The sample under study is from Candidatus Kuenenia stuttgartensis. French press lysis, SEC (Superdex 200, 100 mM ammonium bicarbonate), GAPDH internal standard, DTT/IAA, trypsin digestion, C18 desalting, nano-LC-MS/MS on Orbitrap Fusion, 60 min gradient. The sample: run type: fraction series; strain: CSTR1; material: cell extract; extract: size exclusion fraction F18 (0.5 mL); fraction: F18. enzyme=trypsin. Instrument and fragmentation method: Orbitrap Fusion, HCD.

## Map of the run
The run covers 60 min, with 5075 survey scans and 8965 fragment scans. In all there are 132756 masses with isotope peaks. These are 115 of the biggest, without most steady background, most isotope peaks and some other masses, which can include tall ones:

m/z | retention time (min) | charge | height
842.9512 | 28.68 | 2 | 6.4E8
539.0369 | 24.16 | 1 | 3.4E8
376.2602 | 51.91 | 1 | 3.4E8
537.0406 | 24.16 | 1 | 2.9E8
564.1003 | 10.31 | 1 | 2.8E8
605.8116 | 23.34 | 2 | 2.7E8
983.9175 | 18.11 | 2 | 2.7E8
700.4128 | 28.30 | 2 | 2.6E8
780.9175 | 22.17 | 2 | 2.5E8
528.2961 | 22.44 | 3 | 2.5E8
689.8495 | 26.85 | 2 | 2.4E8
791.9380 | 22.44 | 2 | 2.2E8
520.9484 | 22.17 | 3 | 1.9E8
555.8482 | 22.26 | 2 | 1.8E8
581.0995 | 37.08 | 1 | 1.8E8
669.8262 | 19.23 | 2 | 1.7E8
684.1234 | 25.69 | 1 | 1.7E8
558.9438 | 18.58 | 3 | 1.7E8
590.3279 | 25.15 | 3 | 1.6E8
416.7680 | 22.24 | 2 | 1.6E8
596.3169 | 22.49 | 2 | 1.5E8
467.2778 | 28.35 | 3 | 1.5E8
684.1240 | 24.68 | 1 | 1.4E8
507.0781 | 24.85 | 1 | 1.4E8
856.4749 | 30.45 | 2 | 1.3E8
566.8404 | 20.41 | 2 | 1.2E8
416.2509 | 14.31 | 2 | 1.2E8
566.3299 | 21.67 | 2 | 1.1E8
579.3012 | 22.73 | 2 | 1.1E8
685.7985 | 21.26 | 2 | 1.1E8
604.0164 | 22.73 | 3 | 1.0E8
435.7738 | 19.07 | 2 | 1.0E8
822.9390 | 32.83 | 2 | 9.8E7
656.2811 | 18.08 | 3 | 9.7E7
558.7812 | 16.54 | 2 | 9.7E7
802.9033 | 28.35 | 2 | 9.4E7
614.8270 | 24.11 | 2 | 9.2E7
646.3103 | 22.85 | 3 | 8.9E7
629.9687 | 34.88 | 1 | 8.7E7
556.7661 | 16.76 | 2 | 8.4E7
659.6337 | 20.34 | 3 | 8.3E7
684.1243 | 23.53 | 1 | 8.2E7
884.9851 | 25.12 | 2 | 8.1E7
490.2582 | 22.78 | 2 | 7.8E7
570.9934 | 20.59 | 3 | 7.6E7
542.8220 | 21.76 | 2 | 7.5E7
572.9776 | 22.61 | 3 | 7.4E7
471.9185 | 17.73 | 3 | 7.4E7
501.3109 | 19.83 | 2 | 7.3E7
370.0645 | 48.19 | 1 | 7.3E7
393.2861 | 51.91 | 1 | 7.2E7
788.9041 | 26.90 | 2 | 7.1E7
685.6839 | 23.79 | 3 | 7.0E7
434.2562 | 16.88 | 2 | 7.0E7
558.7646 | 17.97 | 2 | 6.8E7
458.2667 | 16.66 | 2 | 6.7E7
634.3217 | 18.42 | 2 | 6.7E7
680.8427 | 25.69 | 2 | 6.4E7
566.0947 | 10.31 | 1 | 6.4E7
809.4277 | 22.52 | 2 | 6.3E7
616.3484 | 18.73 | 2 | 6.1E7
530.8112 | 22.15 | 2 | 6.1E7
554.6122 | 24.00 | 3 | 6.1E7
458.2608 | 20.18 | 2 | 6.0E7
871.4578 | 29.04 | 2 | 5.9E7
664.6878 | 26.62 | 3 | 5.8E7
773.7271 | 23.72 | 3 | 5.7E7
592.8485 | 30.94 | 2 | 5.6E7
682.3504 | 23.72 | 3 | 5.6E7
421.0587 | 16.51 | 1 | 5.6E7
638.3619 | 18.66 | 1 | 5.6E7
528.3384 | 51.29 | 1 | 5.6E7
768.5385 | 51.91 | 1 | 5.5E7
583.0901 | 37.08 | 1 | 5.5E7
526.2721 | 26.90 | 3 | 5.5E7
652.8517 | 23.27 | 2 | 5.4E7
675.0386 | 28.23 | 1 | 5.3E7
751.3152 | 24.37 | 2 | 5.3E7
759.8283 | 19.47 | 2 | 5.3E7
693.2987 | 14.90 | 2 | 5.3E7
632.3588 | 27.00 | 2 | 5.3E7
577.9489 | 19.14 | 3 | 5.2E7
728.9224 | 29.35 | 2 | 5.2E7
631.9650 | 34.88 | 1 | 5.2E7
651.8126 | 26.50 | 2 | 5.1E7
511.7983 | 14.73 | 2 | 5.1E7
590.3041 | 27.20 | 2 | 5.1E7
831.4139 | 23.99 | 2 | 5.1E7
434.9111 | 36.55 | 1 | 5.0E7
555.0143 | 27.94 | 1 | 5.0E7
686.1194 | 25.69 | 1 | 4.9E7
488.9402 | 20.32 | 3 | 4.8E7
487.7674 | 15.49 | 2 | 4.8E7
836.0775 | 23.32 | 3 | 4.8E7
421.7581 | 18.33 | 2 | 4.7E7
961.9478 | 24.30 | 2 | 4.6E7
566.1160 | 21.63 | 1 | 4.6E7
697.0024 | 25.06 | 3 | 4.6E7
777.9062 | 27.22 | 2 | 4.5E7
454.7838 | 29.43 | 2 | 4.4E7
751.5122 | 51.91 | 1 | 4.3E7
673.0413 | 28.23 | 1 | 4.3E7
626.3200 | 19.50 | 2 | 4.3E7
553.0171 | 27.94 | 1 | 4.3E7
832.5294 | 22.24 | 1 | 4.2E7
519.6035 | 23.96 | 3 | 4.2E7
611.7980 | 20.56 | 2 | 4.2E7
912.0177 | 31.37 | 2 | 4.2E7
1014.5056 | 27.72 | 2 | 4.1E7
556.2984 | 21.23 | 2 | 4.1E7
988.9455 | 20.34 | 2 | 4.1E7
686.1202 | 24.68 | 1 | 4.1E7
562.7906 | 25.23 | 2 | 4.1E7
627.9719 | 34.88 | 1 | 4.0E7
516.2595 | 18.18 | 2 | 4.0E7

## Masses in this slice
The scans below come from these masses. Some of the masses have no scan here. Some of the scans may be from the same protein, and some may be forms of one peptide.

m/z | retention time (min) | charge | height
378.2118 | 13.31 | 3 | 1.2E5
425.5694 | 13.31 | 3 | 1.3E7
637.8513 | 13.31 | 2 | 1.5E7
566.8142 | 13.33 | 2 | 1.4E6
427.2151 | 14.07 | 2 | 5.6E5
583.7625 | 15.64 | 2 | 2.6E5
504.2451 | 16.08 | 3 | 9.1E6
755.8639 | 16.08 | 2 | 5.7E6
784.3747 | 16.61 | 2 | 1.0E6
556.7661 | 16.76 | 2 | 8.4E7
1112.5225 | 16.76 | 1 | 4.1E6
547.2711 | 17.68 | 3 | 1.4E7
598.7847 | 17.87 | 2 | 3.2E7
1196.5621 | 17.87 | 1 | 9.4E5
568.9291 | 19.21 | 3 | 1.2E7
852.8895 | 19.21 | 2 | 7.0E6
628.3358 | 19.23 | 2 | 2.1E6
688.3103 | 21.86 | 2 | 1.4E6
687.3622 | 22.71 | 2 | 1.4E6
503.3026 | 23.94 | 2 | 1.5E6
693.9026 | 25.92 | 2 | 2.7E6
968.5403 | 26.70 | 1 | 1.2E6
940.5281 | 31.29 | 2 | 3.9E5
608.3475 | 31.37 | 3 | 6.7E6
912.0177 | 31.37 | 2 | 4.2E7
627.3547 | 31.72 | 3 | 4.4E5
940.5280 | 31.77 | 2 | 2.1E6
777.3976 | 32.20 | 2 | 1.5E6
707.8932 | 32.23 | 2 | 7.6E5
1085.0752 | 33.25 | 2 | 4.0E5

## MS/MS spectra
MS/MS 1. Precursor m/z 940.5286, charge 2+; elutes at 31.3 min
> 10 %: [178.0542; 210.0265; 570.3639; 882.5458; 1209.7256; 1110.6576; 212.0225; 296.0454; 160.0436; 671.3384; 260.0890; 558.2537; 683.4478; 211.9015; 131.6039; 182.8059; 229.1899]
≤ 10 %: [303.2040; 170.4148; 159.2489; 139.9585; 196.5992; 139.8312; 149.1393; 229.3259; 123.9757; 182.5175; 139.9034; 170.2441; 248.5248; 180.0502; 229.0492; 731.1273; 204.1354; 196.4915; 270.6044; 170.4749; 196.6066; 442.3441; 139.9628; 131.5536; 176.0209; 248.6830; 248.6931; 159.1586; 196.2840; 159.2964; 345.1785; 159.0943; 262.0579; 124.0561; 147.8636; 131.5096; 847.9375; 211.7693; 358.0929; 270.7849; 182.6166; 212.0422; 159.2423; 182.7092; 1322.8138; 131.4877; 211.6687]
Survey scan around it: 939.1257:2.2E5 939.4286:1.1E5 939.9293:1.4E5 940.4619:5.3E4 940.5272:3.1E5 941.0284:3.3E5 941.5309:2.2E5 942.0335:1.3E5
Fragment assignments: nothing assigned
Peptide call: unidentified

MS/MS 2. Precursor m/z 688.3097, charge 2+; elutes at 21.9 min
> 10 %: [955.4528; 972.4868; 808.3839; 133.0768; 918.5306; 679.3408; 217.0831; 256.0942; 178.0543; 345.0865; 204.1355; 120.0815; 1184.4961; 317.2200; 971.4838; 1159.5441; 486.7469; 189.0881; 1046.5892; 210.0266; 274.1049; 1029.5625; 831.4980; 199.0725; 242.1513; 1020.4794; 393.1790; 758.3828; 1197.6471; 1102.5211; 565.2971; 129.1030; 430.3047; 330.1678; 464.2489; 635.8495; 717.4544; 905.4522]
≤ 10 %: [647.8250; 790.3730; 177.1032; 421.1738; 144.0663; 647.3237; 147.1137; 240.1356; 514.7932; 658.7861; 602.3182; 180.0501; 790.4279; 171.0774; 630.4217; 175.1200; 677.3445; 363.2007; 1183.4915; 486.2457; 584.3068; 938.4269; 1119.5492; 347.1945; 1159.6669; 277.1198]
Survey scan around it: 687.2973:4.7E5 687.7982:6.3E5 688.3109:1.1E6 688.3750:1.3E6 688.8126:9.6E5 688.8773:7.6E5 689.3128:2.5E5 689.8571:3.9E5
Fragment assignments: 175.1200 -> y1, 363.2007 -> y3, 464.2489 -> y4, 565.2971 -> y5, 679.3408 -> y6, 808.3839 -> y7, 955.4528 -> y8, 1102.5211 -> y9, 1159.5441 -> y10, 217.0831 -> b2, 274.1049 -> b3, 421.1738 -> b4, 790.3730 -> y7-H2O, 938.4269 -> y8-NH3, 199.0725 -> b2-H2O, 256.0942 -> b3-H2O, 1183.4915 -> b11-H2O, 189.0881 -> a2, 393.1790 -> a4, 277.1198 -> internal-FE, 120.0815 -> imm(F)
Peptide call: DTGFFENTTTSR, probability 99%
Looks chimeric with: TDLQSNSSLIIGK/2 at m/z 688.38, with 147.1137 -> y1, 204.1355 -> y2, 317.2200 -> y3, 330.1678 -> b3, 430.3047 -> y4, 630.4217 -> y6, 717.4544 -> y7, 831.4980 -> y8, 918.5306 -> y9, 1046.5892 -> y10, 1159.6669 -> y11

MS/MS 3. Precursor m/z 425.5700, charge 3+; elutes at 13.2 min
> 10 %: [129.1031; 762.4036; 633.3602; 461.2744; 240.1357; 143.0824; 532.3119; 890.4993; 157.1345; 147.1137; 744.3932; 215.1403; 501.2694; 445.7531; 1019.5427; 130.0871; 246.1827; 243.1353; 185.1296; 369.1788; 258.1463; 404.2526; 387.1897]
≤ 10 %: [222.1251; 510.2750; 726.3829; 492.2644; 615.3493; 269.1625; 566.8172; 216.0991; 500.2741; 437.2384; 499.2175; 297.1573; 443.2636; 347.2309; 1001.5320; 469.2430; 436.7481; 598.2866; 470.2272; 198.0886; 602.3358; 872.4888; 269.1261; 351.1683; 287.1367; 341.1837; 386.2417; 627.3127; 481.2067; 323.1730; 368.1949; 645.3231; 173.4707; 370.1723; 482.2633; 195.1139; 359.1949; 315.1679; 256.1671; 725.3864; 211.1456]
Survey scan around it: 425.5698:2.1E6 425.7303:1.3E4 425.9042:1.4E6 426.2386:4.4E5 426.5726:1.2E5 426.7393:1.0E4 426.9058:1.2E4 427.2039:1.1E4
Fragment assignments: 147.1137 -> y1, 246.1827 -> y2, 347.2309 -> y3, 404.2526 -> y4, 461.2744 -> y5, 532.3119 -> y6, 633.3602 -> y7, 762.4036 -> y8, 890.4993 -> y9, 445.7531 -> y9++, 1019.5427 -> y10, 510.2750 -> y10++, 566.8172 -> y11++, 602.3358 -> y12++, 143.0824 -> b2, 256.1671 -> b3, 129.1031 -> y1-H2O, 130.0871 -> y1-NH3, 386.2417 -> y4-H2O, 443.2636 -> y5-H2O, 258.1463 -> y6-NH3++, 615.3493 -> y7-H2O, 744.3932 -> y8-H2O, 872.4888 -> y9-H2O, 436.7481 -> y9-H2O++, 437.2384 -> y9-NH3++, 1001.5320 -> y10-H2O, 501.2694 -> y10-H2O++, 725.3864 -> b7-H2O, 157.1345 -> internal-AI-CO, 185.1296 -> internal-AI, 198.0886 -> internal-GGT-H2O, 215.1403 -> internal-IE-CO, 216.0991 -> internal-GGT, 243.1353 -> internal-IE, 287.1367 -> internal-TAGG, 315.1679 -> internal-GGTV, 341.1837 -> internal-KET-H2O, 359.1949 -> internal-KET, 369.1788 -> internal-EKE-H2O, 387.1897 -> internal-EKE, 500.2741 -> internal-IEKE
Peptide call: AAIEKETAGGTVK, probability 99%

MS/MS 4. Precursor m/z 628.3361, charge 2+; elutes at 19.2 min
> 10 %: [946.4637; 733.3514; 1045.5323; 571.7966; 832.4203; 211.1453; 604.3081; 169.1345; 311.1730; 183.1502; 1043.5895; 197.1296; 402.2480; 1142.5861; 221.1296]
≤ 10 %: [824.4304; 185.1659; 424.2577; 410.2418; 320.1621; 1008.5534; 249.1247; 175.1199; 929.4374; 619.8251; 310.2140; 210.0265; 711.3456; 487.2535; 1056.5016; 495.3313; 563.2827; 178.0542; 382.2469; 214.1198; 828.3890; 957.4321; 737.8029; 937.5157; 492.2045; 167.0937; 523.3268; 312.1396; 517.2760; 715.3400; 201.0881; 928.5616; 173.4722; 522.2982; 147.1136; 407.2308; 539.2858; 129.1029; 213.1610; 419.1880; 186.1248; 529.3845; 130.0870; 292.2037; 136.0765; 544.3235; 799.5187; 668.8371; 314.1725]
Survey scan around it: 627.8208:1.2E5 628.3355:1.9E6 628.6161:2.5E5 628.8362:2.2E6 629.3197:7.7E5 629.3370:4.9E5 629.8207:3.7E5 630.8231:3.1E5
Fragment assignments: 175.1199 -> y1, 402.2480 -> y3, 517.2760 -> y4, 604.3081 -> y5, 733.3514 -> y6, 832.4203 -> y7, 946.4637 -> y8, 1045.5323 -> y9, 1142.5861 -> y10, 571.7966 -> y10++, 211.1453 -> b2, 310.2140 -> b3, 424.2577 -> b4, 523.3268 -> b5, 715.3400 -> y6-H2O, 929.4374 -> y8-NH3, 563.2827 -> y10-NH3++, 292.2037 -> b3-H2O, 407.2308 -> b4-NH3, 183.1502 -> a2, 495.3313 -> a5, 619.8251 -> p-NH3++, 169.1345 -> internal-PV-CO, 186.1248 -> internal-VN-CO, 197.1296 -> internal-PV, 214.1198 -> internal-VN, 311.1730 -> internal-PVN, 410.2418 -> internal-PVNV, 539.2858 -> internal-PVNVE
Peptide call: LPVNVESDQVR, probability 99%
Looks chimeric with: TFAIISHPDAGK/2 at m/z 628.84, with 147.1136 -> y1, 249.1247 -> b2, 320.1621 -> b3, 487.2535 -> y5, 711.3456 -> y7, 824.4304 -> y8, 937.5157 -> y9, 1008.5534 -> y10

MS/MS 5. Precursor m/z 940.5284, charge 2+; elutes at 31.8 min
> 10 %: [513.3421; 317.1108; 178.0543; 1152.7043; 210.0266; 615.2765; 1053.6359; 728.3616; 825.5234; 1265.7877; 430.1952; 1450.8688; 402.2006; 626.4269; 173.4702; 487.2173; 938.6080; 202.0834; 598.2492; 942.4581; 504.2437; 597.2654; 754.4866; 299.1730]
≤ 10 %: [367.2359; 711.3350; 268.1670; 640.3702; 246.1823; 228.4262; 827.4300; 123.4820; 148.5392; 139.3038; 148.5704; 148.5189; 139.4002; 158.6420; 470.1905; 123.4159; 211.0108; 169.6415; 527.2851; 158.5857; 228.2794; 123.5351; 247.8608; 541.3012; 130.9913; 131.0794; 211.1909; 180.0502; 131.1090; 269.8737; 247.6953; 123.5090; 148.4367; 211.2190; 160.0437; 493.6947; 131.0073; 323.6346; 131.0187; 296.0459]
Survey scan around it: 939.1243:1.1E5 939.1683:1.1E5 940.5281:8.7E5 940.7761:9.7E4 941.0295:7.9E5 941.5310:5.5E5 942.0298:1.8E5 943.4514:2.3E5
Fragment assignments: 246.1823 -> y2, 513.3421 -> y5, 626.4269 -> y6, 754.4866 -> y7, 825.5234 -> y8, 938.6080 -> y9, 1053.6359 -> y10, 1152.7043 -> y11, 1265.7877 -> y12, 1450.8688 -> y14, 202.0834 -> b2, 317.1108 -> b3, 430.1952 -> b4, 487.2173 -> b5, 615.2765 -> b6, 728.3616 -> b7, 827.4300 -> b8, 942.4581 -> b9, 597.2654 -> b6-H2O, 598.2492 -> b6-NH3, 711.3350 -> b7-NH3, 402.2006 -> a4, 268.1670 -> internal-PAV, 299.1730 -> internal-IGQ, 367.2359 -> internal-PAVV
Peptide call: [+57.0215]-SGDIGQIVDIAQIPAVVK, probability 65%

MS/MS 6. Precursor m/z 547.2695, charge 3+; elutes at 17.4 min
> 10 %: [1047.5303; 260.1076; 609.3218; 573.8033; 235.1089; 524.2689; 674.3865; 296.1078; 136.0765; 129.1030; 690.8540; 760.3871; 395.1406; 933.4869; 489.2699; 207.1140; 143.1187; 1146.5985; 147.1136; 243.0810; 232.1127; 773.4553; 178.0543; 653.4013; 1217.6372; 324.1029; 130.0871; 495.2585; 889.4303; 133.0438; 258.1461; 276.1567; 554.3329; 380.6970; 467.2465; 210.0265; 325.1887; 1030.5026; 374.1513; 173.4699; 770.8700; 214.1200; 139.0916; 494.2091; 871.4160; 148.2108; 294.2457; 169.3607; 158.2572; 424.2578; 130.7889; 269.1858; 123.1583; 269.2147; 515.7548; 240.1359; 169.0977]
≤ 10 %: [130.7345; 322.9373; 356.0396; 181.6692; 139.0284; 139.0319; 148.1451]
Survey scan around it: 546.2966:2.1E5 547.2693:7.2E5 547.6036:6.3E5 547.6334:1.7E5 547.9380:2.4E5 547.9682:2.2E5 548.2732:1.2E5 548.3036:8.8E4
Fragment assignments: 147.1136 -> y1, 276.1567 -> y2, 489.2699 -> y5, 674.3865 -> y6, 773.4553 -> y7, 933.4869 -> y8, 467.2465 -> y8++, 1047.5303 -> y9, 524.2689 -> y9++, 1146.5985 -> y10, 573.8033 -> y10++, 1217.6372 -> y11, 609.3218 -> y11++, 690.8540 -> y12++, 770.8700 -> y13++, 260.1076 -> b2, 494.2091 -> b4, 129.1030 -> y1-H2O, 130.0871 -> y1-NH3, 258.1461 -> y2-H2O, 1030.5026 -> y9-NH3, 515.7548 -> y9-NH3++, 232.1127 -> a2, 207.1140 -> internal-YA-CO, 214.1200 -> internal-VN, 235.1089 -> internal-YA, 296.1078 -> internal-C[+57.0215]Y-CO, 324.1029 -> internal-C[+57.0215]Y, 374.1513 -> internal-VNC[+57.0215], 395.1406 -> internal-C[+57.0215]YA, 133.0438 -> imm(C(cam)), 136.0765 -> imm(Y)
Peptide call: VC[+57.0215]YAVNC[+57.0215]VK[+57.0215]GGVEK, probability 75%

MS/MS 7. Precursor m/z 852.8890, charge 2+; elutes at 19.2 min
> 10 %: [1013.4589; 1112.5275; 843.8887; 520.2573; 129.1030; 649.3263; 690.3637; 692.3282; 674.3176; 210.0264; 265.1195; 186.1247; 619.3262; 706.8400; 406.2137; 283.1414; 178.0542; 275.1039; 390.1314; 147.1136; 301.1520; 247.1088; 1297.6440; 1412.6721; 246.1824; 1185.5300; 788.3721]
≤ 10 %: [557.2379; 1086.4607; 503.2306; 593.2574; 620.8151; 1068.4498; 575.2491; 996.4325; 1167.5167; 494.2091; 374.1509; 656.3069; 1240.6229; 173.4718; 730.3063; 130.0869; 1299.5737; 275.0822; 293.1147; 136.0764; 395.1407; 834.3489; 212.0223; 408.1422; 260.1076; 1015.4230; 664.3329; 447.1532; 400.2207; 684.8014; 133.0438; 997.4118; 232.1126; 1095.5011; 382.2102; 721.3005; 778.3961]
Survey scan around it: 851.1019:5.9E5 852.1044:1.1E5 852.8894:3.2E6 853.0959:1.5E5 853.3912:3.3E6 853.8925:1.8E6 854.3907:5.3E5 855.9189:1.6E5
Fragment assignments: 147.1136 -> y1, 246.1824 -> y2, 406.2137 -> y3, 520.2573 -> y4, 619.3262 -> y5, 690.3637 -> y6, 1013.4589 -> y8, 1112.5275 -> y9, 1240.6229 -> y10, 620.8151 -> y10++, 1297.6440 -> y11, 649.3263 -> y11++, 1412.6721 -> y12, 706.8400 -> y12++, 788.3721 -> y13++, 293.1147 -> b2, 408.1422 -> b3, 593.2574 -> b5, 692.3282 -> b6, 1015.4230 -> b8, 1086.4607 -> b9, 1185.5300 -> b10, 1299.5737 -> b11, 730.3063 -> b12++, 129.1030 -> y1-H2O, 130.0869 -> y1-NH3, 503.2306 -> y4-NH3, 996.4325 -> y8-NH3, 1095.5011 -> y9-NH3, 275.1039 -> b2-H2O, 390.1314 -> b3-H2O, 447.1532 -> b4-H2O, 575.2491 -> b5-H2O, 674.3176 -> b6-H2O, 834.3489 -> b7-H2O, 997.4118 -> b8-H2O, 1068.4498 -> b9-H2O, 1167.5167 -> b10-H2O, 721.3005 -> b12-H2O++, 265.1195 -> a2, 664.3329 -> a6, 843.8887 -> p-H2O++, 186.1247 -> internal-GK, 232.1126 -> internal-VC[+57.0215]-CO, 260.1076 -> internal-VC[+57.0215], 275.0822 -> internal-NC[+57.0215], 301.1520 -> internal-DGK, 374.1509 -> internal-VNC[+57.0215], 395.1407 -> internal-C[+57.0215]YA, 400.2207 -> internal-DGKV, 494.2091 -> internal-VC[+57.0215]YA, 133.0438 -> imm(C(cam)), 136.0764 -> imm(Y)
Peptide call: EYDGKVC[+57.0215]YAVNC[+57.0215]VK, probability 99%

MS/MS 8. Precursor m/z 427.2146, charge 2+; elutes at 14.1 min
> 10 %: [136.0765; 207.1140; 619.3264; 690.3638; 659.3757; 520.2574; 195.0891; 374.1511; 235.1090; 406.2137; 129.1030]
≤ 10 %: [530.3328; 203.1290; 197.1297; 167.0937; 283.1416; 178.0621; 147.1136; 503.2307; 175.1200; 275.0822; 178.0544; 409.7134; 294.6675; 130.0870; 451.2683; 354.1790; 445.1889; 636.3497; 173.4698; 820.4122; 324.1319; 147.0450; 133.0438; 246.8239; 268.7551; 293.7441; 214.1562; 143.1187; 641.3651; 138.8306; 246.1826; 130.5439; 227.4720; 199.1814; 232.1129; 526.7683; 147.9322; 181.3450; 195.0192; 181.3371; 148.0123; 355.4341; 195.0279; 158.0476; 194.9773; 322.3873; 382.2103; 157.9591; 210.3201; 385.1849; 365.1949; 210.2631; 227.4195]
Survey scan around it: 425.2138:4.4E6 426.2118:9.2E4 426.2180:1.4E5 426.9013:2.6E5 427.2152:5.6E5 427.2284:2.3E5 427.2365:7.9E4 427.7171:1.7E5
Against scan 7, the neutral mass is about 851.35 Da lighter. The peaks in common include scan 7's y1, y2, y3, y4, y5 and y6. Moved by the same mass: scan 7's b9 to 235.1090 (b2 here).
Fragment assignments: 147.1136 -> y1, 246.1826 -> y2, 406.2137 -> y3, 520.2574 -> y4, 619.3264 -> y5, 690.3638 -> y6, 235.1090 -> b2, 129.1030 -> y1-H2O, 130.0870 -> y1-NH3, 503.2307 -> y4-NH3, 207.1140 -> a2, 275.0822 -> internal-NC[+57.0215], 374.1511 -> internal-VNC[+57.0215], 445.1889 -> internal-AVNC[+57.0215], 133.0438 -> imm(C(cam)), 136.0765 -> imm(Y)
Peptide call: YAVNC[+57.0215]VK, probability 99%

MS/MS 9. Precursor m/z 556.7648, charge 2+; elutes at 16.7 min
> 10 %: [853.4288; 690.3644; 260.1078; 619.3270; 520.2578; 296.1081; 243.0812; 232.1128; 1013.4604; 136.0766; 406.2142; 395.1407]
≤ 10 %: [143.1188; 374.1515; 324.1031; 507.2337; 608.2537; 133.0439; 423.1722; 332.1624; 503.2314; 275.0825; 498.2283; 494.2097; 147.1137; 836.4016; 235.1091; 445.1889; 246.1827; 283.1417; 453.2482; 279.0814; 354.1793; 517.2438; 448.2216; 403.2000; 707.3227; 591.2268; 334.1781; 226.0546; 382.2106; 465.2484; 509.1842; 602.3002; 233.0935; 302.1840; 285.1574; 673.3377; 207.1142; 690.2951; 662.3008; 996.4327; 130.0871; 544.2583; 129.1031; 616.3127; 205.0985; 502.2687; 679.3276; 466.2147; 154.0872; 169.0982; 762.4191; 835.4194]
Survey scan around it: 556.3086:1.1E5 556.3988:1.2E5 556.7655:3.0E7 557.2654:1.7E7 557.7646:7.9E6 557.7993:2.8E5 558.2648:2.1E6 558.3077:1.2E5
Against scan 8, the neutral mass is about 259.10 Da heavier. Recurring here: scan 8's y1, y2, y3, y4, y5 and y6. Moved by the same mass: scan 8's b2 to 494.2097 (b4 here).
Fragment assignments: 147.1137 -> y1, 246.1827 -> y2, 406.2142 -> y3, 520.2578 -> y4, 619.3270 -> y5, 690.3644 -> y6, 853.4288 -> y7, 1013.4604 -> y8, 507.2337 -> y8++, 260.1078 -> b2, 423.1722 -> b3, 494.2097 -> b4, 707.3227 -> b6, 129.1031 -> y1-H2O, 130.0871 -> y1-NH3, 503.2314 -> y4-NH3, 602.3002 -> y5-NH3, 673.3377 -> y6-NH3, 836.4016 -> y7-NH3, 996.4327 -> y8-NH3, 690.2951 -> b6-NH3, 232.1128 -> a2, 466.2147 -> a4, 679.3276 -> a6, 207.1142 -> internal-YA-CO, 235.1091 -> internal-YA, 275.0825 -> internal-NC[+57.0215], 285.1574 -> internal-AVN, 296.1081 -> internal-C[+57.0215]Y-CO, 324.1031 -> internal-C[+57.0215]Y, 334.1781 -> internal-YAV, 374.1515 -> internal-VNC[+57.0215], 395.1407 -> internal-C[+57.0215]YA, 445.1889 -> internal-AVNC[+57.0215], 448.2216 -> internal-YAVN, 133.0439 -> imm(C(cam)), 136.0766 -> imm(Y)
Peptide call: VC[+57.0215]YAVNC[+57.0215]VK, probability 99%

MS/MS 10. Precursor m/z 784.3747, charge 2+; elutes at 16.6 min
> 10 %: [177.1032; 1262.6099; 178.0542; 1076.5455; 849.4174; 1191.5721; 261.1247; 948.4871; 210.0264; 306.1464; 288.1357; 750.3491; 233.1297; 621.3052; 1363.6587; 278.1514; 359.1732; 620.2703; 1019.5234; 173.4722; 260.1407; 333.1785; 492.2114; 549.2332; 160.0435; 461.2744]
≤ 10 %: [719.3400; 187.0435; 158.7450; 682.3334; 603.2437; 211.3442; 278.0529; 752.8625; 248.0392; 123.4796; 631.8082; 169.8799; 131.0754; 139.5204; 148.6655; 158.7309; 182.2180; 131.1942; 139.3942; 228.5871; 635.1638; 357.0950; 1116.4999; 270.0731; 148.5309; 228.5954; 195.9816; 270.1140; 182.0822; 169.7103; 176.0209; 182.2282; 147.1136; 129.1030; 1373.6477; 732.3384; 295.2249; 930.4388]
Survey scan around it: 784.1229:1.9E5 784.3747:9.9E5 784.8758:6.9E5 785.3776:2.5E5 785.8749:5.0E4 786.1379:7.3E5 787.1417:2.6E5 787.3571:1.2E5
Fragment assignments: 147.1136 -> y1, 333.1785 -> y3, 461.2744 -> y4, 621.3052 -> y5, 750.3491 -> y6, 849.4174 -> y7, 948.4871 -> y8, 1019.5234 -> y9, 1076.5455 -> y10, 1191.5721 -> y11, 1262.6099 -> y12, 631.8082 -> y12++, 1363.6587 -> y13, 682.3334 -> y13++, 306.1464 -> b2, 492.2114 -> b4, 549.2332 -> b5, 620.2703 -> b6, 719.3400 -> b7, 129.1030 -> y1-H2O, 732.3384 -> y6-H2O, 288.1357 -> b2-H2O, 359.1732 -> b3-H2O, 177.1032 -> a1, 278.1514 -> a2
Peptide call: [+57.0215]-FTADGAVVEC[+57.0215]KGEK, probability 70%

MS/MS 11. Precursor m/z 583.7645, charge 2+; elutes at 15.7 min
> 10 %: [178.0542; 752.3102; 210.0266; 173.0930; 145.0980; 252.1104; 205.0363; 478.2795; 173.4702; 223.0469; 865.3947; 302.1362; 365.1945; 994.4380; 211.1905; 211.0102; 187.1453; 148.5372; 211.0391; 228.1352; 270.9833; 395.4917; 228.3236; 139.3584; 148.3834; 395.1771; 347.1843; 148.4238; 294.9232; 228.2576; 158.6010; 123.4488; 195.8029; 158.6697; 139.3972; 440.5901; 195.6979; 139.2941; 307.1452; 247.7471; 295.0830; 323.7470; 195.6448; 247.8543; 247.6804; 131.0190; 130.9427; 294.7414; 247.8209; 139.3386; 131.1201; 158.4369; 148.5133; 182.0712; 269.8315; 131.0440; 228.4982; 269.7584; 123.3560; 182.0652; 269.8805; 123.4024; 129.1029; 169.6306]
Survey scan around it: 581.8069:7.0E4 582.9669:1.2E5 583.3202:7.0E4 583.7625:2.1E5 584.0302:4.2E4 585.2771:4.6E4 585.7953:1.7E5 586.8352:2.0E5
Fragment assignments: 307.1452 -> y2, 752.3102 -> y6, 865.3947 -> y7, 994.4380 -> y8, 173.0930 -> b2, 302.1362 -> b3, 129.1029 -> y1-H2O, 145.0980 -> a2
Peptide call: TAEIGC[+57.0215]VEC[+57.0215]K, probability 90%

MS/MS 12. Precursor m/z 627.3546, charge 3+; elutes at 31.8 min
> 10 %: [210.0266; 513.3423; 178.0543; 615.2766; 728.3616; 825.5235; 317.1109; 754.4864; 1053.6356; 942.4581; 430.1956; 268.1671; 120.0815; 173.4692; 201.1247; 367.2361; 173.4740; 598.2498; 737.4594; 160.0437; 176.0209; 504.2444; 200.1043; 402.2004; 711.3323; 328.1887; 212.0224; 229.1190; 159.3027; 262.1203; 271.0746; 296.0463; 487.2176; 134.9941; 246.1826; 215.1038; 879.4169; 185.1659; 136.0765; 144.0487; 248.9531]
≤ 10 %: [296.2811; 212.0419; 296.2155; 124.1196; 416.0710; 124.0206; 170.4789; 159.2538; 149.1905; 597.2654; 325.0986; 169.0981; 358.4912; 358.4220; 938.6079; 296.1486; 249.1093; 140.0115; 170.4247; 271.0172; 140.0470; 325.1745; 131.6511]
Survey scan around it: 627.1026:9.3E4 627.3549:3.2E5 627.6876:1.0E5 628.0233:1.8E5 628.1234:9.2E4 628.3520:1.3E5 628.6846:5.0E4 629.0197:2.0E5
Fragment assignments: 246.1826 -> y2, 513.3423 -> y5, 754.4864 -> y7, 825.5235 -> y8, 938.6079 -> y9, 1053.6356 -> y10, 317.1109 -> b3, 430.1956 -> b4, 487.2176 -> b5, 615.2766 -> b6, 728.3616 -> b7, 942.4581 -> b9, 737.4594 -> y7-NH3, 597.2654 -> b6-H2O, 598.2498 -> b6-NH3, 711.3323 -> b7-NH3, 402.2004 -> a4, 169.0981 -> internal-PA, 200.1043 -> internal-AQ, 201.1247 -> internal-DI-CO, 215.1038 -> internal-VD, 229.1190 -> internal-DI, 268.1671 -> internal-PAV, 328.1887 -> internal-IVD, 367.2361 -> internal-PAVV
Peptide call: [+57.0215]-SGDIGQIVDIAQIPAVVK, probability 75%

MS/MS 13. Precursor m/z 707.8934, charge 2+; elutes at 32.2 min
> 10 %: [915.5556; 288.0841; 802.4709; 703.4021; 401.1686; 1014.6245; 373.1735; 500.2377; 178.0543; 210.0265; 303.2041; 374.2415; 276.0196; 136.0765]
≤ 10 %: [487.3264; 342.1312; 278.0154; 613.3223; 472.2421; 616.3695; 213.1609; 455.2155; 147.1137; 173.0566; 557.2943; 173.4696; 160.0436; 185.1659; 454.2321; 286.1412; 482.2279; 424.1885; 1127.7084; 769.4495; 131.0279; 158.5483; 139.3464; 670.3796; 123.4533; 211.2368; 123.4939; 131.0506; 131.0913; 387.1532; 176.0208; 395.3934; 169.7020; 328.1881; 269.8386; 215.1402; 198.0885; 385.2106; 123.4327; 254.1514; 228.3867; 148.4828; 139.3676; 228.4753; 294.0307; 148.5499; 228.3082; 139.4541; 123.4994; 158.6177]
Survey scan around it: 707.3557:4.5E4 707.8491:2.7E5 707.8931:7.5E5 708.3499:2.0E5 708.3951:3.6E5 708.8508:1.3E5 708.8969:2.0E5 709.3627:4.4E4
Fragment assignments: 147.1137 -> y1, 303.2041 -> y3, 374.2415 -> y4, 487.3264 -> y5, 616.3695 -> y6, 703.4021 -> y7, 802.4709 -> y8, 915.5556 -> y9, 1014.6245 -> y10, 1127.7084 -> y11, 173.0566 -> b2, 288.0841 -> b3, 401.1686 -> b4, 500.2377 -> b5, 613.3223 -> b6, 482.2279 -> b5-H2O, 373.1735 -> a4, 472.2421 -> a5, 185.1659 -> internal-LV-CO, 213.1609 -> internal-LV, 286.1412 -> internal-GDL, 328.1881 -> internal-DLV, 385.2106 -> internal-GDLV
Peptide call: DGDLVLVSELAGVK, probability 99%

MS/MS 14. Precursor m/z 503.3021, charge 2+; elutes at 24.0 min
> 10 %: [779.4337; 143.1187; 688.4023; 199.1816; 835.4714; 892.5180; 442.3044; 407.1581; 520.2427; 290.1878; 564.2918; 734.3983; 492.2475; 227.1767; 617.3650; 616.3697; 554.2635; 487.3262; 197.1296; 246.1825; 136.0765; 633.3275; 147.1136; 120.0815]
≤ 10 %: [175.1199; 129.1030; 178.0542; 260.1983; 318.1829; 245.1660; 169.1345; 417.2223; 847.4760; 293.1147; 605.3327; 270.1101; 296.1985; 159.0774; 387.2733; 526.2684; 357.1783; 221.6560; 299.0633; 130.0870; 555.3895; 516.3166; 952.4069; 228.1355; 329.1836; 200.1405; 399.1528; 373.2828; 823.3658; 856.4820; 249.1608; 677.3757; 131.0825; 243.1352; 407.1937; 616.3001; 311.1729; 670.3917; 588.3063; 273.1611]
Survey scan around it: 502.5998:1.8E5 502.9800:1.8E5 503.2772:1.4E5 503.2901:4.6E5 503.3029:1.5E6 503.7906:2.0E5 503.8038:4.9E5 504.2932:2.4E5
Fragment assignments: 147.1136 -> y1, 260.1983 -> y2, 373.2828 -> y3, 487.3262 -> y4, 616.3697 -> y5, 779.4337 -> y6, 892.5180 -> y7, 227.1767 -> b2, 633.3275 -> b5, 129.1030 -> y1-H2O, 130.0870 -> y1-NH3, 616.3001 -> b5-NH3, 199.1816 -> a2, 605.3327 -> a5, 357.1783 -> internal-ENI, 407.1581 -> internal-YEN, 520.2427 -> internal-LYEN, 136.0765 -> imm(Y)
Peptide call: ILYENIIK, probability 99%

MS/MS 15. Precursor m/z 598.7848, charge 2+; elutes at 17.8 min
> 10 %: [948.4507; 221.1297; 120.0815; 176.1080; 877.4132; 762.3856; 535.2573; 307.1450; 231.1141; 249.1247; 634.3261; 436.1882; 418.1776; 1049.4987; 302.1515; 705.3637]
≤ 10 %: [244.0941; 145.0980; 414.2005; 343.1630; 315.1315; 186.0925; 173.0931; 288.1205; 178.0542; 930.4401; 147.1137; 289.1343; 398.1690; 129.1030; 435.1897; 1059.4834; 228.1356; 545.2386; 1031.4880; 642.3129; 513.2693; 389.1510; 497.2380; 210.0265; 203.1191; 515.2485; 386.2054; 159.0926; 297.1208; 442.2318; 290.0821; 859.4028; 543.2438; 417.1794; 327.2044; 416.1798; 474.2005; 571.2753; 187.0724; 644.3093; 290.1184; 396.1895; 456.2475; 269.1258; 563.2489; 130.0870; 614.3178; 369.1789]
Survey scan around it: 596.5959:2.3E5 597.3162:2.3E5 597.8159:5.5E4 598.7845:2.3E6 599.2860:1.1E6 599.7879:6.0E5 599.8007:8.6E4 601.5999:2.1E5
Fragment assignments: 147.1137 -> y1, 307.1450 -> y2, 436.1882 -> y3, 535.2573 -> y4, 634.3261 -> y5, 705.3637 -> y6, 762.3856 -> y7, 877.4132 -> y8, 948.4507 -> y9, 1049.4987 -> y10, 249.1247 -> b2, 435.1897 -> b4, 563.2489 -> b6, 129.1030 -> y1-H2O, 130.0870 -> y1-NH3, 289.1343 -> y2-H2O, 290.1184 -> y2-NH3, 418.1776 -> y3-H2O, 859.4028 -> y8-H2O, 930.4401 -> y9-H2O, 1031.4880 -> y10-H2O, 231.1141 -> b2-H2O, 302.1515 -> b3-H2O, 417.1794 -> b4-H2O, 474.2005 -> b5-H2O, 545.2386 -> b6-H2O, 644.3093 -> b7-H2O, 221.1297 -> a2, 145.0980 -> internal-TA-CO, 173.0931 -> internal-TA, 187.0724 -> internal-AD, 228.1356 -> internal-GAV, 244.0941 -> internal-ADG, 288.1205 -> internal-TAD, 290.0821 -> internal-EC[+57.0215], 315.1315 -> internal-ADGA, 327.2044 -> internal-GAVV, 343.1630 -> internal-DGAV, 389.1510 -> internal-VEC[+57.0215], 120.0815 -> imm(F)
Peptide call: FTADGAVVEC[+57.0215]K, probability 99%

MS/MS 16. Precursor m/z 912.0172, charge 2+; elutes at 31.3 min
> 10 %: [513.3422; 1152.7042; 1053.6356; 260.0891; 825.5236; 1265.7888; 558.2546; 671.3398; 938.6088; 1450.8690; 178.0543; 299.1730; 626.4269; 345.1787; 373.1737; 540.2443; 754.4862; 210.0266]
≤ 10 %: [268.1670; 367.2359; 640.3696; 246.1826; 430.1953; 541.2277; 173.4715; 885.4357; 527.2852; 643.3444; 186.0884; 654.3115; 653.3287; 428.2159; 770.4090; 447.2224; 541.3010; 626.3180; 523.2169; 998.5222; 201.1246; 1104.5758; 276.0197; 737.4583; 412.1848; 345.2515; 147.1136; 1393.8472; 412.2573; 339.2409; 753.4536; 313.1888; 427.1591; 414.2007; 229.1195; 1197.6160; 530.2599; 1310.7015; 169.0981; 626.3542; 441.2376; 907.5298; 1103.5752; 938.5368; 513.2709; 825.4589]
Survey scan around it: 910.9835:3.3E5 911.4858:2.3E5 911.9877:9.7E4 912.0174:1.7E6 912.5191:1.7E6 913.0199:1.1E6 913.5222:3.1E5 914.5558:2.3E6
Fragment assignments: 147.1136 -> y1, 246.1826 -> y2, 345.2515 -> y3, 513.3422 -> y5, 626.4269 -> y6, 754.4862 -> y7, 825.5236 -> y8, 938.6088 -> y9, 1053.6356 -> y10, 1152.7042 -> y11, 1265.7888 -> y12, 1393.8472 -> y13, 1450.8690 -> y14, 260.0891 -> b3, 373.1737 -> b4, 430.1953 -> b5, 558.2546 -> b6, 671.3398 -> b7, 770.4090 -> b8, 885.4357 -> b9, 998.5222 -> b10, 1197.6160 -> b12, 1310.7015 -> b13, 737.4583 -> y7-NH3, 412.1848 -> b5-H2O, 540.2443 -> b6-H2O, 541.2277 -> b6-NH3, 653.3287 -> b7-H2O, 654.3115 -> b7-NH3, 345.1787 -> a4, 530.2599 -> a6, 643.3444 -> a7, 169.0981 -> internal-PA, 186.0884 -> internal-GQ, 201.1246 -> internal-DI-CO, 229.1195 -> internal-DI, 268.1670 -> internal-PAV, 299.1730 -> internal-IGQ, 313.1888 -> internal-IAQ, 367.2359 -> internal-PAVV, 412.2573 -> internal-IGQI, 414.2007 -> internal-DIGQ, 428.2159 -> internal-DIAQ
Peptide call: SGDIGQIVDIAQIPAVVK, probability 99%

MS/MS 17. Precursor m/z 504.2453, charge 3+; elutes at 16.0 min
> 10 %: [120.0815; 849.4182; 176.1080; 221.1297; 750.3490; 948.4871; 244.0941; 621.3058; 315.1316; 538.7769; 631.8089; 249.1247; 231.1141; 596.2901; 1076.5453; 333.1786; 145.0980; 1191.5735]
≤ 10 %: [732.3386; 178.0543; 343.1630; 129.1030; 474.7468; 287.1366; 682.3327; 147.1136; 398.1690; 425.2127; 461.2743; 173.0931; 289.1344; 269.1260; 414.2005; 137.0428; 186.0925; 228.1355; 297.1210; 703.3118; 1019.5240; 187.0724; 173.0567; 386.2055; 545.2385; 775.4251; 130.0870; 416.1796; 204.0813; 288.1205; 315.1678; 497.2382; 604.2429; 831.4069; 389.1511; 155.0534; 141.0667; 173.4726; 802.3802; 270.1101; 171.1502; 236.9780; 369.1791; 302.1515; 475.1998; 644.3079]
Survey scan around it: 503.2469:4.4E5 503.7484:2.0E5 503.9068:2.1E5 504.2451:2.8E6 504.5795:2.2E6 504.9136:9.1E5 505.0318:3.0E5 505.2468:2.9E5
Relative to scan 15, this peptide measures about 314.16 Da heavier. The peaks in common include scan 15's b2 and y1. Shifted by that mass: scan 15's y2 to 621.3058 (y5 here), y3 to 750.3490 (y6 here), y4 to 849.4182 (y7 here), y5 to 948.4871 (y8 here), y6 to 1019.5240 (y9 here).
Fragment assignments: 147.1136 -> y1, 333.1786 -> y3, 461.2743 -> y4, 621.3058 -> y5, 750.3490 -> y6, 849.4182 -> y7, 425.2127 -> y7++, 948.4871 -> y8, 474.7468 -> y8++, 1019.5240 -> y9, 1076.5453 -> y10, 538.7769 -> y10++, 1191.5735 -> y11, 596.2901 -> y11++, 631.8089 -> y12++, 682.3327 -> y13++, 249.1247 -> b2, 129.1030 -> y1-H2O, 130.0870 -> y1-NH3, 315.1678 -> y3-H2O, 732.3386 -> y6-H2O, 831.4069 -> y7-H2O, 231.1141 -> b2-H2O, 302.1515 -> b3-H2O, 545.2385 -> b6-H2O, 644.3079 -> b7-H2O, 221.1297 -> a2, 145.0980 -> internal-TA-CO, 173.0567 -> internal-DG, 173.0931 -> internal-TA, 187.0724 -> internal-AD, 228.1355 -> internal-GAV, 244.0941 -> internal-ADG, 270.1101 -> internal-TAD-H2O, 288.1205 -> internal-TAD, 289.1344 -> internal-C[+57.0215]K, 315.1316 -> internal-ADGA, 343.1630 -> internal-DGAV, 389.1511 -> internal-VEC[+57.0215], 475.1998 -> internal-EC[+57.0215]KG, 120.0815 -> imm(F)
Peptide call: FTADGAVVEC[+57.0215]KGEK, probability 99%

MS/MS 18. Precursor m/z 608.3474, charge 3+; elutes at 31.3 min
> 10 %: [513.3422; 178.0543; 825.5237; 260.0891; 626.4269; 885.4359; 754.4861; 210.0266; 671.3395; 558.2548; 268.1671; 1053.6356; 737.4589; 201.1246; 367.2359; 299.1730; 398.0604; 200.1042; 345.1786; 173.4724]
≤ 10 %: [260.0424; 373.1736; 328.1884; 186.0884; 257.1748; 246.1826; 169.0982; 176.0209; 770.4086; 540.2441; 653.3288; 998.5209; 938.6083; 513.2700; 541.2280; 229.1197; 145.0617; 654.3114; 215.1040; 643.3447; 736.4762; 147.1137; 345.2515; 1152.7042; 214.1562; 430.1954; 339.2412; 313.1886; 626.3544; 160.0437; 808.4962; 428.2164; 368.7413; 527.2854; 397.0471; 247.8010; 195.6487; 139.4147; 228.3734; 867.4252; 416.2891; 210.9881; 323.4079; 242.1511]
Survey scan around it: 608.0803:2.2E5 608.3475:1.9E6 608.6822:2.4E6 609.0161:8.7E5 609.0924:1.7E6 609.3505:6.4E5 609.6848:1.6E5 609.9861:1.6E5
Same neutral mass as scan 16, at another charge and at about the same time. The peaks in common include scan 16's y3, y5, y6, y7, y8, y9, y10 and y11.
Fragment assignments: 147.1137 -> y1, 246.1826 -> y2, 345.2515 -> y3, 416.2891 -> y4, 513.3422 -> y5, 257.1748 -> y5++, 626.4269 -> y6, 754.4861 -> y7, 825.5237 -> y8, 938.6083 -> y9, 1053.6356 -> y10, 1152.7042 -> y11, 145.0617 -> b2, 260.0891 -> b3, 373.1736 -> b4, 430.1954 -> b5, 558.2548 -> b6, 671.3395 -> b7, 770.4086 -> b8, 885.4359 -> b9, 998.5209 -> b10, 737.4589 -> y7-NH3, 808.4962 -> y8-NH3, 540.2441 -> b6-H2O, 541.2280 -> b6-NH3, 653.3288 -> b7-H2O, 654.3114 -> b7-NH3, 867.4252 -> b9-H2O, 345.1786 -> a4, 643.3447 -> a7, 169.0982 -> internal-PA, 186.0884 -> internal-GQ, 200.1042 -> internal-AQ, 201.1246 -> internal-DI-CO, 214.1562 -> internal-QI-CO, 215.1040 -> internal-VD, 229.1197 -> internal-DI, 242.1511 -> internal-QI, 268.1671 -> internal-PAV, 299.1730 -> internal-IGQ, 313.1886 -> internal-IAQ, 328.1884 -> internal-IVD, 367.2359 -> internal-PAVV, 428.2164 -> internal-DIAQ
Peptide call: SGDIGQIVDIAQIPAVVK, probability 99%

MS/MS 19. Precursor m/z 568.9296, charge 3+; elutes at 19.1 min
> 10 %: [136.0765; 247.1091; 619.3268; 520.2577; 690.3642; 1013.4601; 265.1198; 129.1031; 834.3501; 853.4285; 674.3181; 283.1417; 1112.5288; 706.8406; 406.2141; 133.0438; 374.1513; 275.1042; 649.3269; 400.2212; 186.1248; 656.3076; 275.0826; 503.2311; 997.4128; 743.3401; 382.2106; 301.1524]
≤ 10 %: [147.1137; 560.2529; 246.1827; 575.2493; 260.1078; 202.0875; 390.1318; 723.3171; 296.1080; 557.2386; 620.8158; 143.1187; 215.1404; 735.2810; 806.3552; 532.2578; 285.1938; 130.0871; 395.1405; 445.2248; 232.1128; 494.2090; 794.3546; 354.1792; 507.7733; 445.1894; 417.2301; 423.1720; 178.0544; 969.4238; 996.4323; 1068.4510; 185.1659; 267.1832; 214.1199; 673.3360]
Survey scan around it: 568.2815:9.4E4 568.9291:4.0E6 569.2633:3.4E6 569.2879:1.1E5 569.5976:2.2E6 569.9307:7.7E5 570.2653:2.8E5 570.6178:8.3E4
Same neutral mass as scan 7, in a different charge state and at about the same time. Recurring here: that scan's y4, y5, y6, y8, y9, y10++, y11++ and y12++.
Fragment assignments: 147.1137 -> y1, 246.1827 -> y2, 406.2141 -> y3, 520.2577 -> y4, 619.3268 -> y5, 690.3642 -> y6, 853.4285 -> y7, 1013.4601 -> y8, 1112.5288 -> y9, 620.8158 -> y10++, 649.3269 -> y11++, 706.8406 -> y12++, 129.1031 -> y1-H2O, 130.0871 -> y1-NH3, 503.2311 -> y4-NH3, 673.3360 -> y6-NH3, 996.4323 -> y8-NH3, 275.1042 -> b2-H2O, 390.1318 -> b3-H2O, 575.2493 -> b5-H2O, 674.3181 -> b6-H2O, 834.3501 -> b7-H2O, 997.4128 -> b8-H2O, 1068.4510 -> b9-H2O, 265.1198 -> a2, 186.1248 -> internal-GK, 214.1199 -> internal-VN, 232.1128 -> internal-VC[+57.0215]-CO, 260.1078 -> internal-VC[+57.0215], 275.0826 -> internal-NC[+57.0215], 285.1938 -> internal-GKV, 301.1524 -> internal-DGK, 374.1513 -> internal-VNC[+57.0215], 395.1405 -> internal-C[+57.0215]YA, 400.2212 -> internal-DGKV, 423.1720 -> internal-VC[+57.0215]Y, 445.1894 -> internal-AVNC[+57.0215], 445.2248 -> internal-GKVC[+57.0215], 494.2090 -> internal-VC[+57.0215]YA, 133.0438 -> imm(C(cam)), 136.0765 -> imm(Y)
Peptide call: EYDGKVC[+57.0215]YAVNC[+57.0215]VK, probability 99%

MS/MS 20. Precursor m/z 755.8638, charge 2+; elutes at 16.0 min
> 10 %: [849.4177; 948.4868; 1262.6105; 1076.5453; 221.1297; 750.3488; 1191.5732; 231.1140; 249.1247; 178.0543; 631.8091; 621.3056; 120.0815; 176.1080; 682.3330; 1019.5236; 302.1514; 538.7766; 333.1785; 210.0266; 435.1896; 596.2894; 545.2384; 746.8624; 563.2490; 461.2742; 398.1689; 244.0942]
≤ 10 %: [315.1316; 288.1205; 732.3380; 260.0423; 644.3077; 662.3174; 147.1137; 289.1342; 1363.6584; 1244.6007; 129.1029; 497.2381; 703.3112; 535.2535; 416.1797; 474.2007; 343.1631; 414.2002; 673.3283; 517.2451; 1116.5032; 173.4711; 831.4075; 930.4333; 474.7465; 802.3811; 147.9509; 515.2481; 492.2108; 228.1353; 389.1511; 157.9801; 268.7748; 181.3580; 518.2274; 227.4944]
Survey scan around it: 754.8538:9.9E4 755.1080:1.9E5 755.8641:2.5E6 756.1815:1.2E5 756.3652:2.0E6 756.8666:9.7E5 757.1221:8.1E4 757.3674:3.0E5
The same neutral mass as scan 17, in a different charge state and at about the same time. The peaks in common include scan 17's y8++, y9, y10, y10++, y11, y11++, y12++ and y13++.
Fragment assignments: 147.1137 -> y1, 333.1785 -> y3, 461.2742 -> y4, 621.3056 -> y5, 750.3488 -> y6, 849.4177 -> y7, 948.4868 -> y8, 474.7465 -> y8++, 1019.5236 -> y9, 1076.5453 -> y10, 538.7766 -> y10++, 1191.5732 -> y11, 596.2894 -> y11++, 1262.6105 -> y12, 631.8091 -> y12++, 1363.6584 -> y13, 682.3330 -> y13++, 249.1247 -> b2, 435.1896 -> b4, 492.2108 -> b5, 563.2490 -> b6, 662.3174 -> b7, 129.1029 -> y1-H2O, 732.3380 -> y6-H2O, 831.4075 -> y7-H2O, 1244.6007 -> y12-H2O, 673.3283 -> y13-H2O++, 231.1140 -> b2-H2O, 302.1514 -> b3-H2O, 474.2007 -> b5-H2O, 545.2384 -> b6-H2O, 644.3077 -> b7-H2O, 221.1297 -> a2, 535.2535 -> a6, 746.8624 -> p-H2O++, 228.1353 -> internal-GAV, 244.0942 -> internal-ADG, 288.1205 -> internal-TAD, 289.1342 -> internal-C[+57.0215]K, 315.1316 -> internal-ADGA, 343.1631 -> internal-DGAV, 389.1511 -> internal-VEC[+57.0215], 517.2451 -> internal-VEC[+57.0215]K, 120.0815 -> imm(F)
Peptide call: FTADGAVVEC[+57.0215]KGEK, probability 99%

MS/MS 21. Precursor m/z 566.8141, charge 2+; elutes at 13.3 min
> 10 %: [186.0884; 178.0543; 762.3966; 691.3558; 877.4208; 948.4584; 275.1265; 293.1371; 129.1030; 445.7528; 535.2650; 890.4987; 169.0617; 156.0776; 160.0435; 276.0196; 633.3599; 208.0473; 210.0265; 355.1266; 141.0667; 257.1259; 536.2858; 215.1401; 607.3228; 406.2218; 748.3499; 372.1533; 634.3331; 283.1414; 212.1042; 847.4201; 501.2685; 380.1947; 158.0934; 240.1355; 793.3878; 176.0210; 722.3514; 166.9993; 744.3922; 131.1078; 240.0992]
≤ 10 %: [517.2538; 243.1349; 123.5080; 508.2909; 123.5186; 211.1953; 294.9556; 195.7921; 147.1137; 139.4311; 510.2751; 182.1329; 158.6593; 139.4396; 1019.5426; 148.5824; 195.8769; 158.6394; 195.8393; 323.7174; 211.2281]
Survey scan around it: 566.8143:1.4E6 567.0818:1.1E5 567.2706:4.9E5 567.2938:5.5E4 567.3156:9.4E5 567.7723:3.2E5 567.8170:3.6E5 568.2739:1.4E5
Against scan 3, this peptide measures about 142.07 Da lighter. The two peak together, so the shorter may have broken off the longer in the ion source. Shared peaks include scan 3's y1, y7, y8, y9, y9++, y10 and y10++.
Fragment assignments: 147.1137 -> y1, 633.3599 -> y7, 762.3966 -> y8, 890.4987 -> y9, 445.7528 -> y9++, 1019.5426 -> y10, 510.2751 -> y10++, 243.1349 -> b2, 129.1030 -> y1-H2O, 744.3922 -> y8-H2O, 501.2685 -> y10-H2O++, 215.1401 -> a2
Peptide call: IEKETAGGTVK, probability 99%

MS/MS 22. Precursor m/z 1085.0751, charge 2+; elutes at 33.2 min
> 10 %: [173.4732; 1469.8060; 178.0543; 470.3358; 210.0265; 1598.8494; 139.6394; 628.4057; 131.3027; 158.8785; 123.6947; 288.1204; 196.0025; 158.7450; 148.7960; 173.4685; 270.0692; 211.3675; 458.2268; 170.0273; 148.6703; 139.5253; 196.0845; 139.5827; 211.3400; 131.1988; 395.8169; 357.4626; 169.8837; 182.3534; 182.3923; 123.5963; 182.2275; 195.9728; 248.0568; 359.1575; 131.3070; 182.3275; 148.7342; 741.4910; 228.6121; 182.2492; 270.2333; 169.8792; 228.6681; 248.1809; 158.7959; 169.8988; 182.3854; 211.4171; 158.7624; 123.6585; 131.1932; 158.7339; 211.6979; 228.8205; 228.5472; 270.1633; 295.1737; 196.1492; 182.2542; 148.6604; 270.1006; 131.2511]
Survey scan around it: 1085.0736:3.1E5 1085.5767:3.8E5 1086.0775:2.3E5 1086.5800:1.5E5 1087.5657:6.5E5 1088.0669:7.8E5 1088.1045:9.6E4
Fragment assignments: 470.3358 -> y4, 628.4057 -> y6, 741.4910 -> y7, 1469.8060 -> y14, 1598.8494 -> y15, 458.2268 -> b5
Peptide call: VASEAIEGGADWLEIGTPLIK, probability 90%

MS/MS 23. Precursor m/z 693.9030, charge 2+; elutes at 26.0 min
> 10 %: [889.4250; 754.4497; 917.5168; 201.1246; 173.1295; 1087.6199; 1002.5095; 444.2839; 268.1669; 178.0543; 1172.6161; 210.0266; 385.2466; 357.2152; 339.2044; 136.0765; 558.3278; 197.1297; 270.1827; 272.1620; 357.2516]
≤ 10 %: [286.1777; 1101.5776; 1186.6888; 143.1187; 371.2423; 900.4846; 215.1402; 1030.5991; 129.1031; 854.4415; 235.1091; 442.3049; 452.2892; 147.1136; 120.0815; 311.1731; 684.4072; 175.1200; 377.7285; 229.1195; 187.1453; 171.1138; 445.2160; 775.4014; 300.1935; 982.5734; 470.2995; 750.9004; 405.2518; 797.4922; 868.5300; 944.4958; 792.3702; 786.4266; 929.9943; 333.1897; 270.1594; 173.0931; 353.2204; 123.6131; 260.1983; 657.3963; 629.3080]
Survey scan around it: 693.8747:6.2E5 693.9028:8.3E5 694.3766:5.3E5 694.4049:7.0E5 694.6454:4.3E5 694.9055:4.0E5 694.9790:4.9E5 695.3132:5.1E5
Fragment assignments: 147.1136 -> y1, 260.1983 -> y2, 444.2839 -> y4, 558.3278 -> y5, 657.3963 -> y6, 754.4497 -> y7, 377.7285 -> y7++, 917.5168 -> y8, 1030.5991 -> y9, 1087.6199 -> y10, 1186.6888 -> y11, 201.1246 -> b2, 300.1935 -> b3, 357.2152 -> b4, 470.2995 -> b5, 129.1031 -> y1-H2O, 900.4846 -> y8-NH3, 339.2044 -> b4-H2O, 452.2892 -> b5-H2O, 173.1295 -> a2, 442.3049 -> a5, 143.1187 -> internal-GL-CO, 171.1138 -> internal-GL, 197.1297 -> internal-PV, 270.1827 -> internal-IVG, 311.1731 -> internal-PVN, 136.0765 -> imm(Y)
Peptide call: SIVGLYPVNPSIK, probability 99%
Looks chimeric with: ITAVLPYYGYAR/2 at m/z 693.87, with 175.1200 -> y1, 215.1402 -> b2, 286.1777 -> b3, 385.2466 -> b4, 629.3080 -> y5, 792.3702 -> y6, 889.4250 -> y7, 1002.5095 -> y8, 1101.5776 -> y9, 1172.6161 -> y10

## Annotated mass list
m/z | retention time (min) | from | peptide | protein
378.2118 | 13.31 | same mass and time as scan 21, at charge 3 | IEKETAGGTVK | Putative beta-lactamase-inhibitor-like PepSY-like domain-containing protein (Q1PYA3)
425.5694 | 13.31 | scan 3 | AAIEKETAGGTVK | Putative beta-lactamase-inhibitor-like PepSY-like domain-containing protein (Q1PYA3)
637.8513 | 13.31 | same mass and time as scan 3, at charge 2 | AAIEKETAGGTVK | Putative beta-lactamase-inhibitor-like PepSY-like domain-containing protein (Q1PYA3)
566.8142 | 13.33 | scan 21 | IEKETAGGTVK | Putative beta-lactamase-inhibitor-like PepSY-like domain-containing protein (Q1PYA3)
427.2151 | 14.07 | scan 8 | YAVNC[+57.0215]VK | Putative beta-lactamase-inhibitor-like PepSY-like domain-containing protein (Q1PYA3)
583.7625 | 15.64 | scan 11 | TAEIGC[+57.0215]VEC[+57.0215]K | trpS
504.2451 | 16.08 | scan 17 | FTADGAVVEC[+57.0215]KGEK | Putative beta-lactamase-inhibitor-like PepSY-like domain-containing protein (Q1PYA3)
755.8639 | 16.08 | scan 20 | FTADGAVVEC[+57.0215]KGEK | Putative beta-lactamase-inhibitor-like PepSY-like domain-containing protein (Q1PYA3)
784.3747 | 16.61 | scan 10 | [+57.0215]-FTADGAVVEC[+57.0215]KGEK (uncertain) | Putative beta-lactamase-inhibitor-like PepSY-like domain-containing protein (Q1PYA3), if the peptide is right
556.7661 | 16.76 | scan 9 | VC[+57.0215]YAVNC[+57.0215]VK | Putative beta-lactamase-inhibitor-like PepSY-like domain-containing protein (Q1PYA3)
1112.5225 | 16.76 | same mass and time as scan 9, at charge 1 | VC[+57.0215]YAVNC[+57.0215]VK | Putative beta-lactamase-inhibitor-like PepSY-like domain-containing protein (Q1PYA3)
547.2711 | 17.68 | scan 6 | VC[+57.0215]YAVNC[+57.0215]VK[+57.0215]GGVEK (uncertain) | Putative beta-lactamase-inhibitor-like PepSY-like domain-containing protein (Q1PYA3), if the peptide is right
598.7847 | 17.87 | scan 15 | FTADGAVVEC[+57.0215]K | Putative beta-lactamase-inhibitor-like PepSY-like domain-containing protein (Q1PYA3)
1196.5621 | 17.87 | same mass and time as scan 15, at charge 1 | FTADGAVVEC[+57.0215]K | Putative beta-lactamase-inhibitor-like PepSY-like domain-containing protein (Q1PYA3)
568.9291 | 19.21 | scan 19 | EYDGKVC[+57.0215]YAVNC[+57.0215]VK | Putative beta-lactamase-inhibitor-like PepSY-like domain-containing protein (Q1PYA3)
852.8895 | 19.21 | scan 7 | EYDGKVC[+57.0215]YAVNC[+57.0215]VK | Putative beta-lactamase-inhibitor-like PepSY-like domain-containing protein (Q1PYA3)
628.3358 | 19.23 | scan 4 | LPVNVESDQVR | SHSP domain-containing protein (A0A2C9CLU0)
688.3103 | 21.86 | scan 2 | DTGFFENTTTSR | SHSP domain-containing protein (A0A2C9CLU0)
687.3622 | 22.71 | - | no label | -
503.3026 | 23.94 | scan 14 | ILYENIIK | trpS
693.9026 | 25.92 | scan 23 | SIVGLYPVNPSIK | hpsA
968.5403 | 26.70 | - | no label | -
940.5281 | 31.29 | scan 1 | no label | -
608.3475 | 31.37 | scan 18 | SGDIGQIVDIAQIPAVVK | Putative beta-lactamase-inhibitor-like PepSY-like domain-containing protein (Q1PYA3)
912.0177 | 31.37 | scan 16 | SGDIGQIVDIAQIPAVVK | Putative beta-lactamase-inhibitor-like PepSY-like domain-containing protein (Q1PYA3)
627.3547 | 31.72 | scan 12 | [+57.0215]-SGDIGQIVDIAQIPAVVK (uncertain) | Putative beta-lactamase-inhibitor-like PepSY-like domain-containing protein (Q1PYA3), if the peptide is right
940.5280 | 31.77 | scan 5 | [+57.0215]-SGDIGQIVDIAQIPAVVK (uncertain) | Putative beta-lactamase-inhibitor-like PepSY-like domain-containing protein (Q1PYA3), if the peptide is right
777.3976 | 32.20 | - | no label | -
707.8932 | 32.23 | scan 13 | DGDLVLVSELAGVK | SHSP domain-containing protein (A0A2C9CLU0)
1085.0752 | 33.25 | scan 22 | VASEAIEGGADWLEIGTPLIK | hpsA

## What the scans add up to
- Scans 2, 4 and 13: 3 peptides of SHSP domain-containing protein (KsCSTR_24860, A0A2C9CLU0, Kuenenia stuttgartiensis). These scans cover residues 23-34, 46-59 and 104-114 of its 140 residues.
- Scans 3, 7, 8, 9, 15, 16, 17, 18, 19, 20 and 21: 8 peptides of Putative beta-lactamase-inhibitor-like PepSY-like domain-containing protein (KsCSTR_11970, Q1PYA3, Kuenenia stuttgartiensis). These scans cover residues 40-70, 76-89 and 98-111 of its 300 residues. Scans 5, 6, 10 and 12 may belong here too.
- Scans 11 and 14: 2 peptides of Tryptophan--tRNA ligase (trpS, Q1Q3U6, Kuenenia stuttgartiensis). These scans cover residues 266-275 and 277-284 of its 332 residues.
- Scans 22 and 23: 2 peptides of 3-hexulose-6-phosphate synthase (hpsA, Q1Q1F1, Kuenenia stuttgartiensis). These scans cover residues 23-43 and 252-264 of its 432 residues.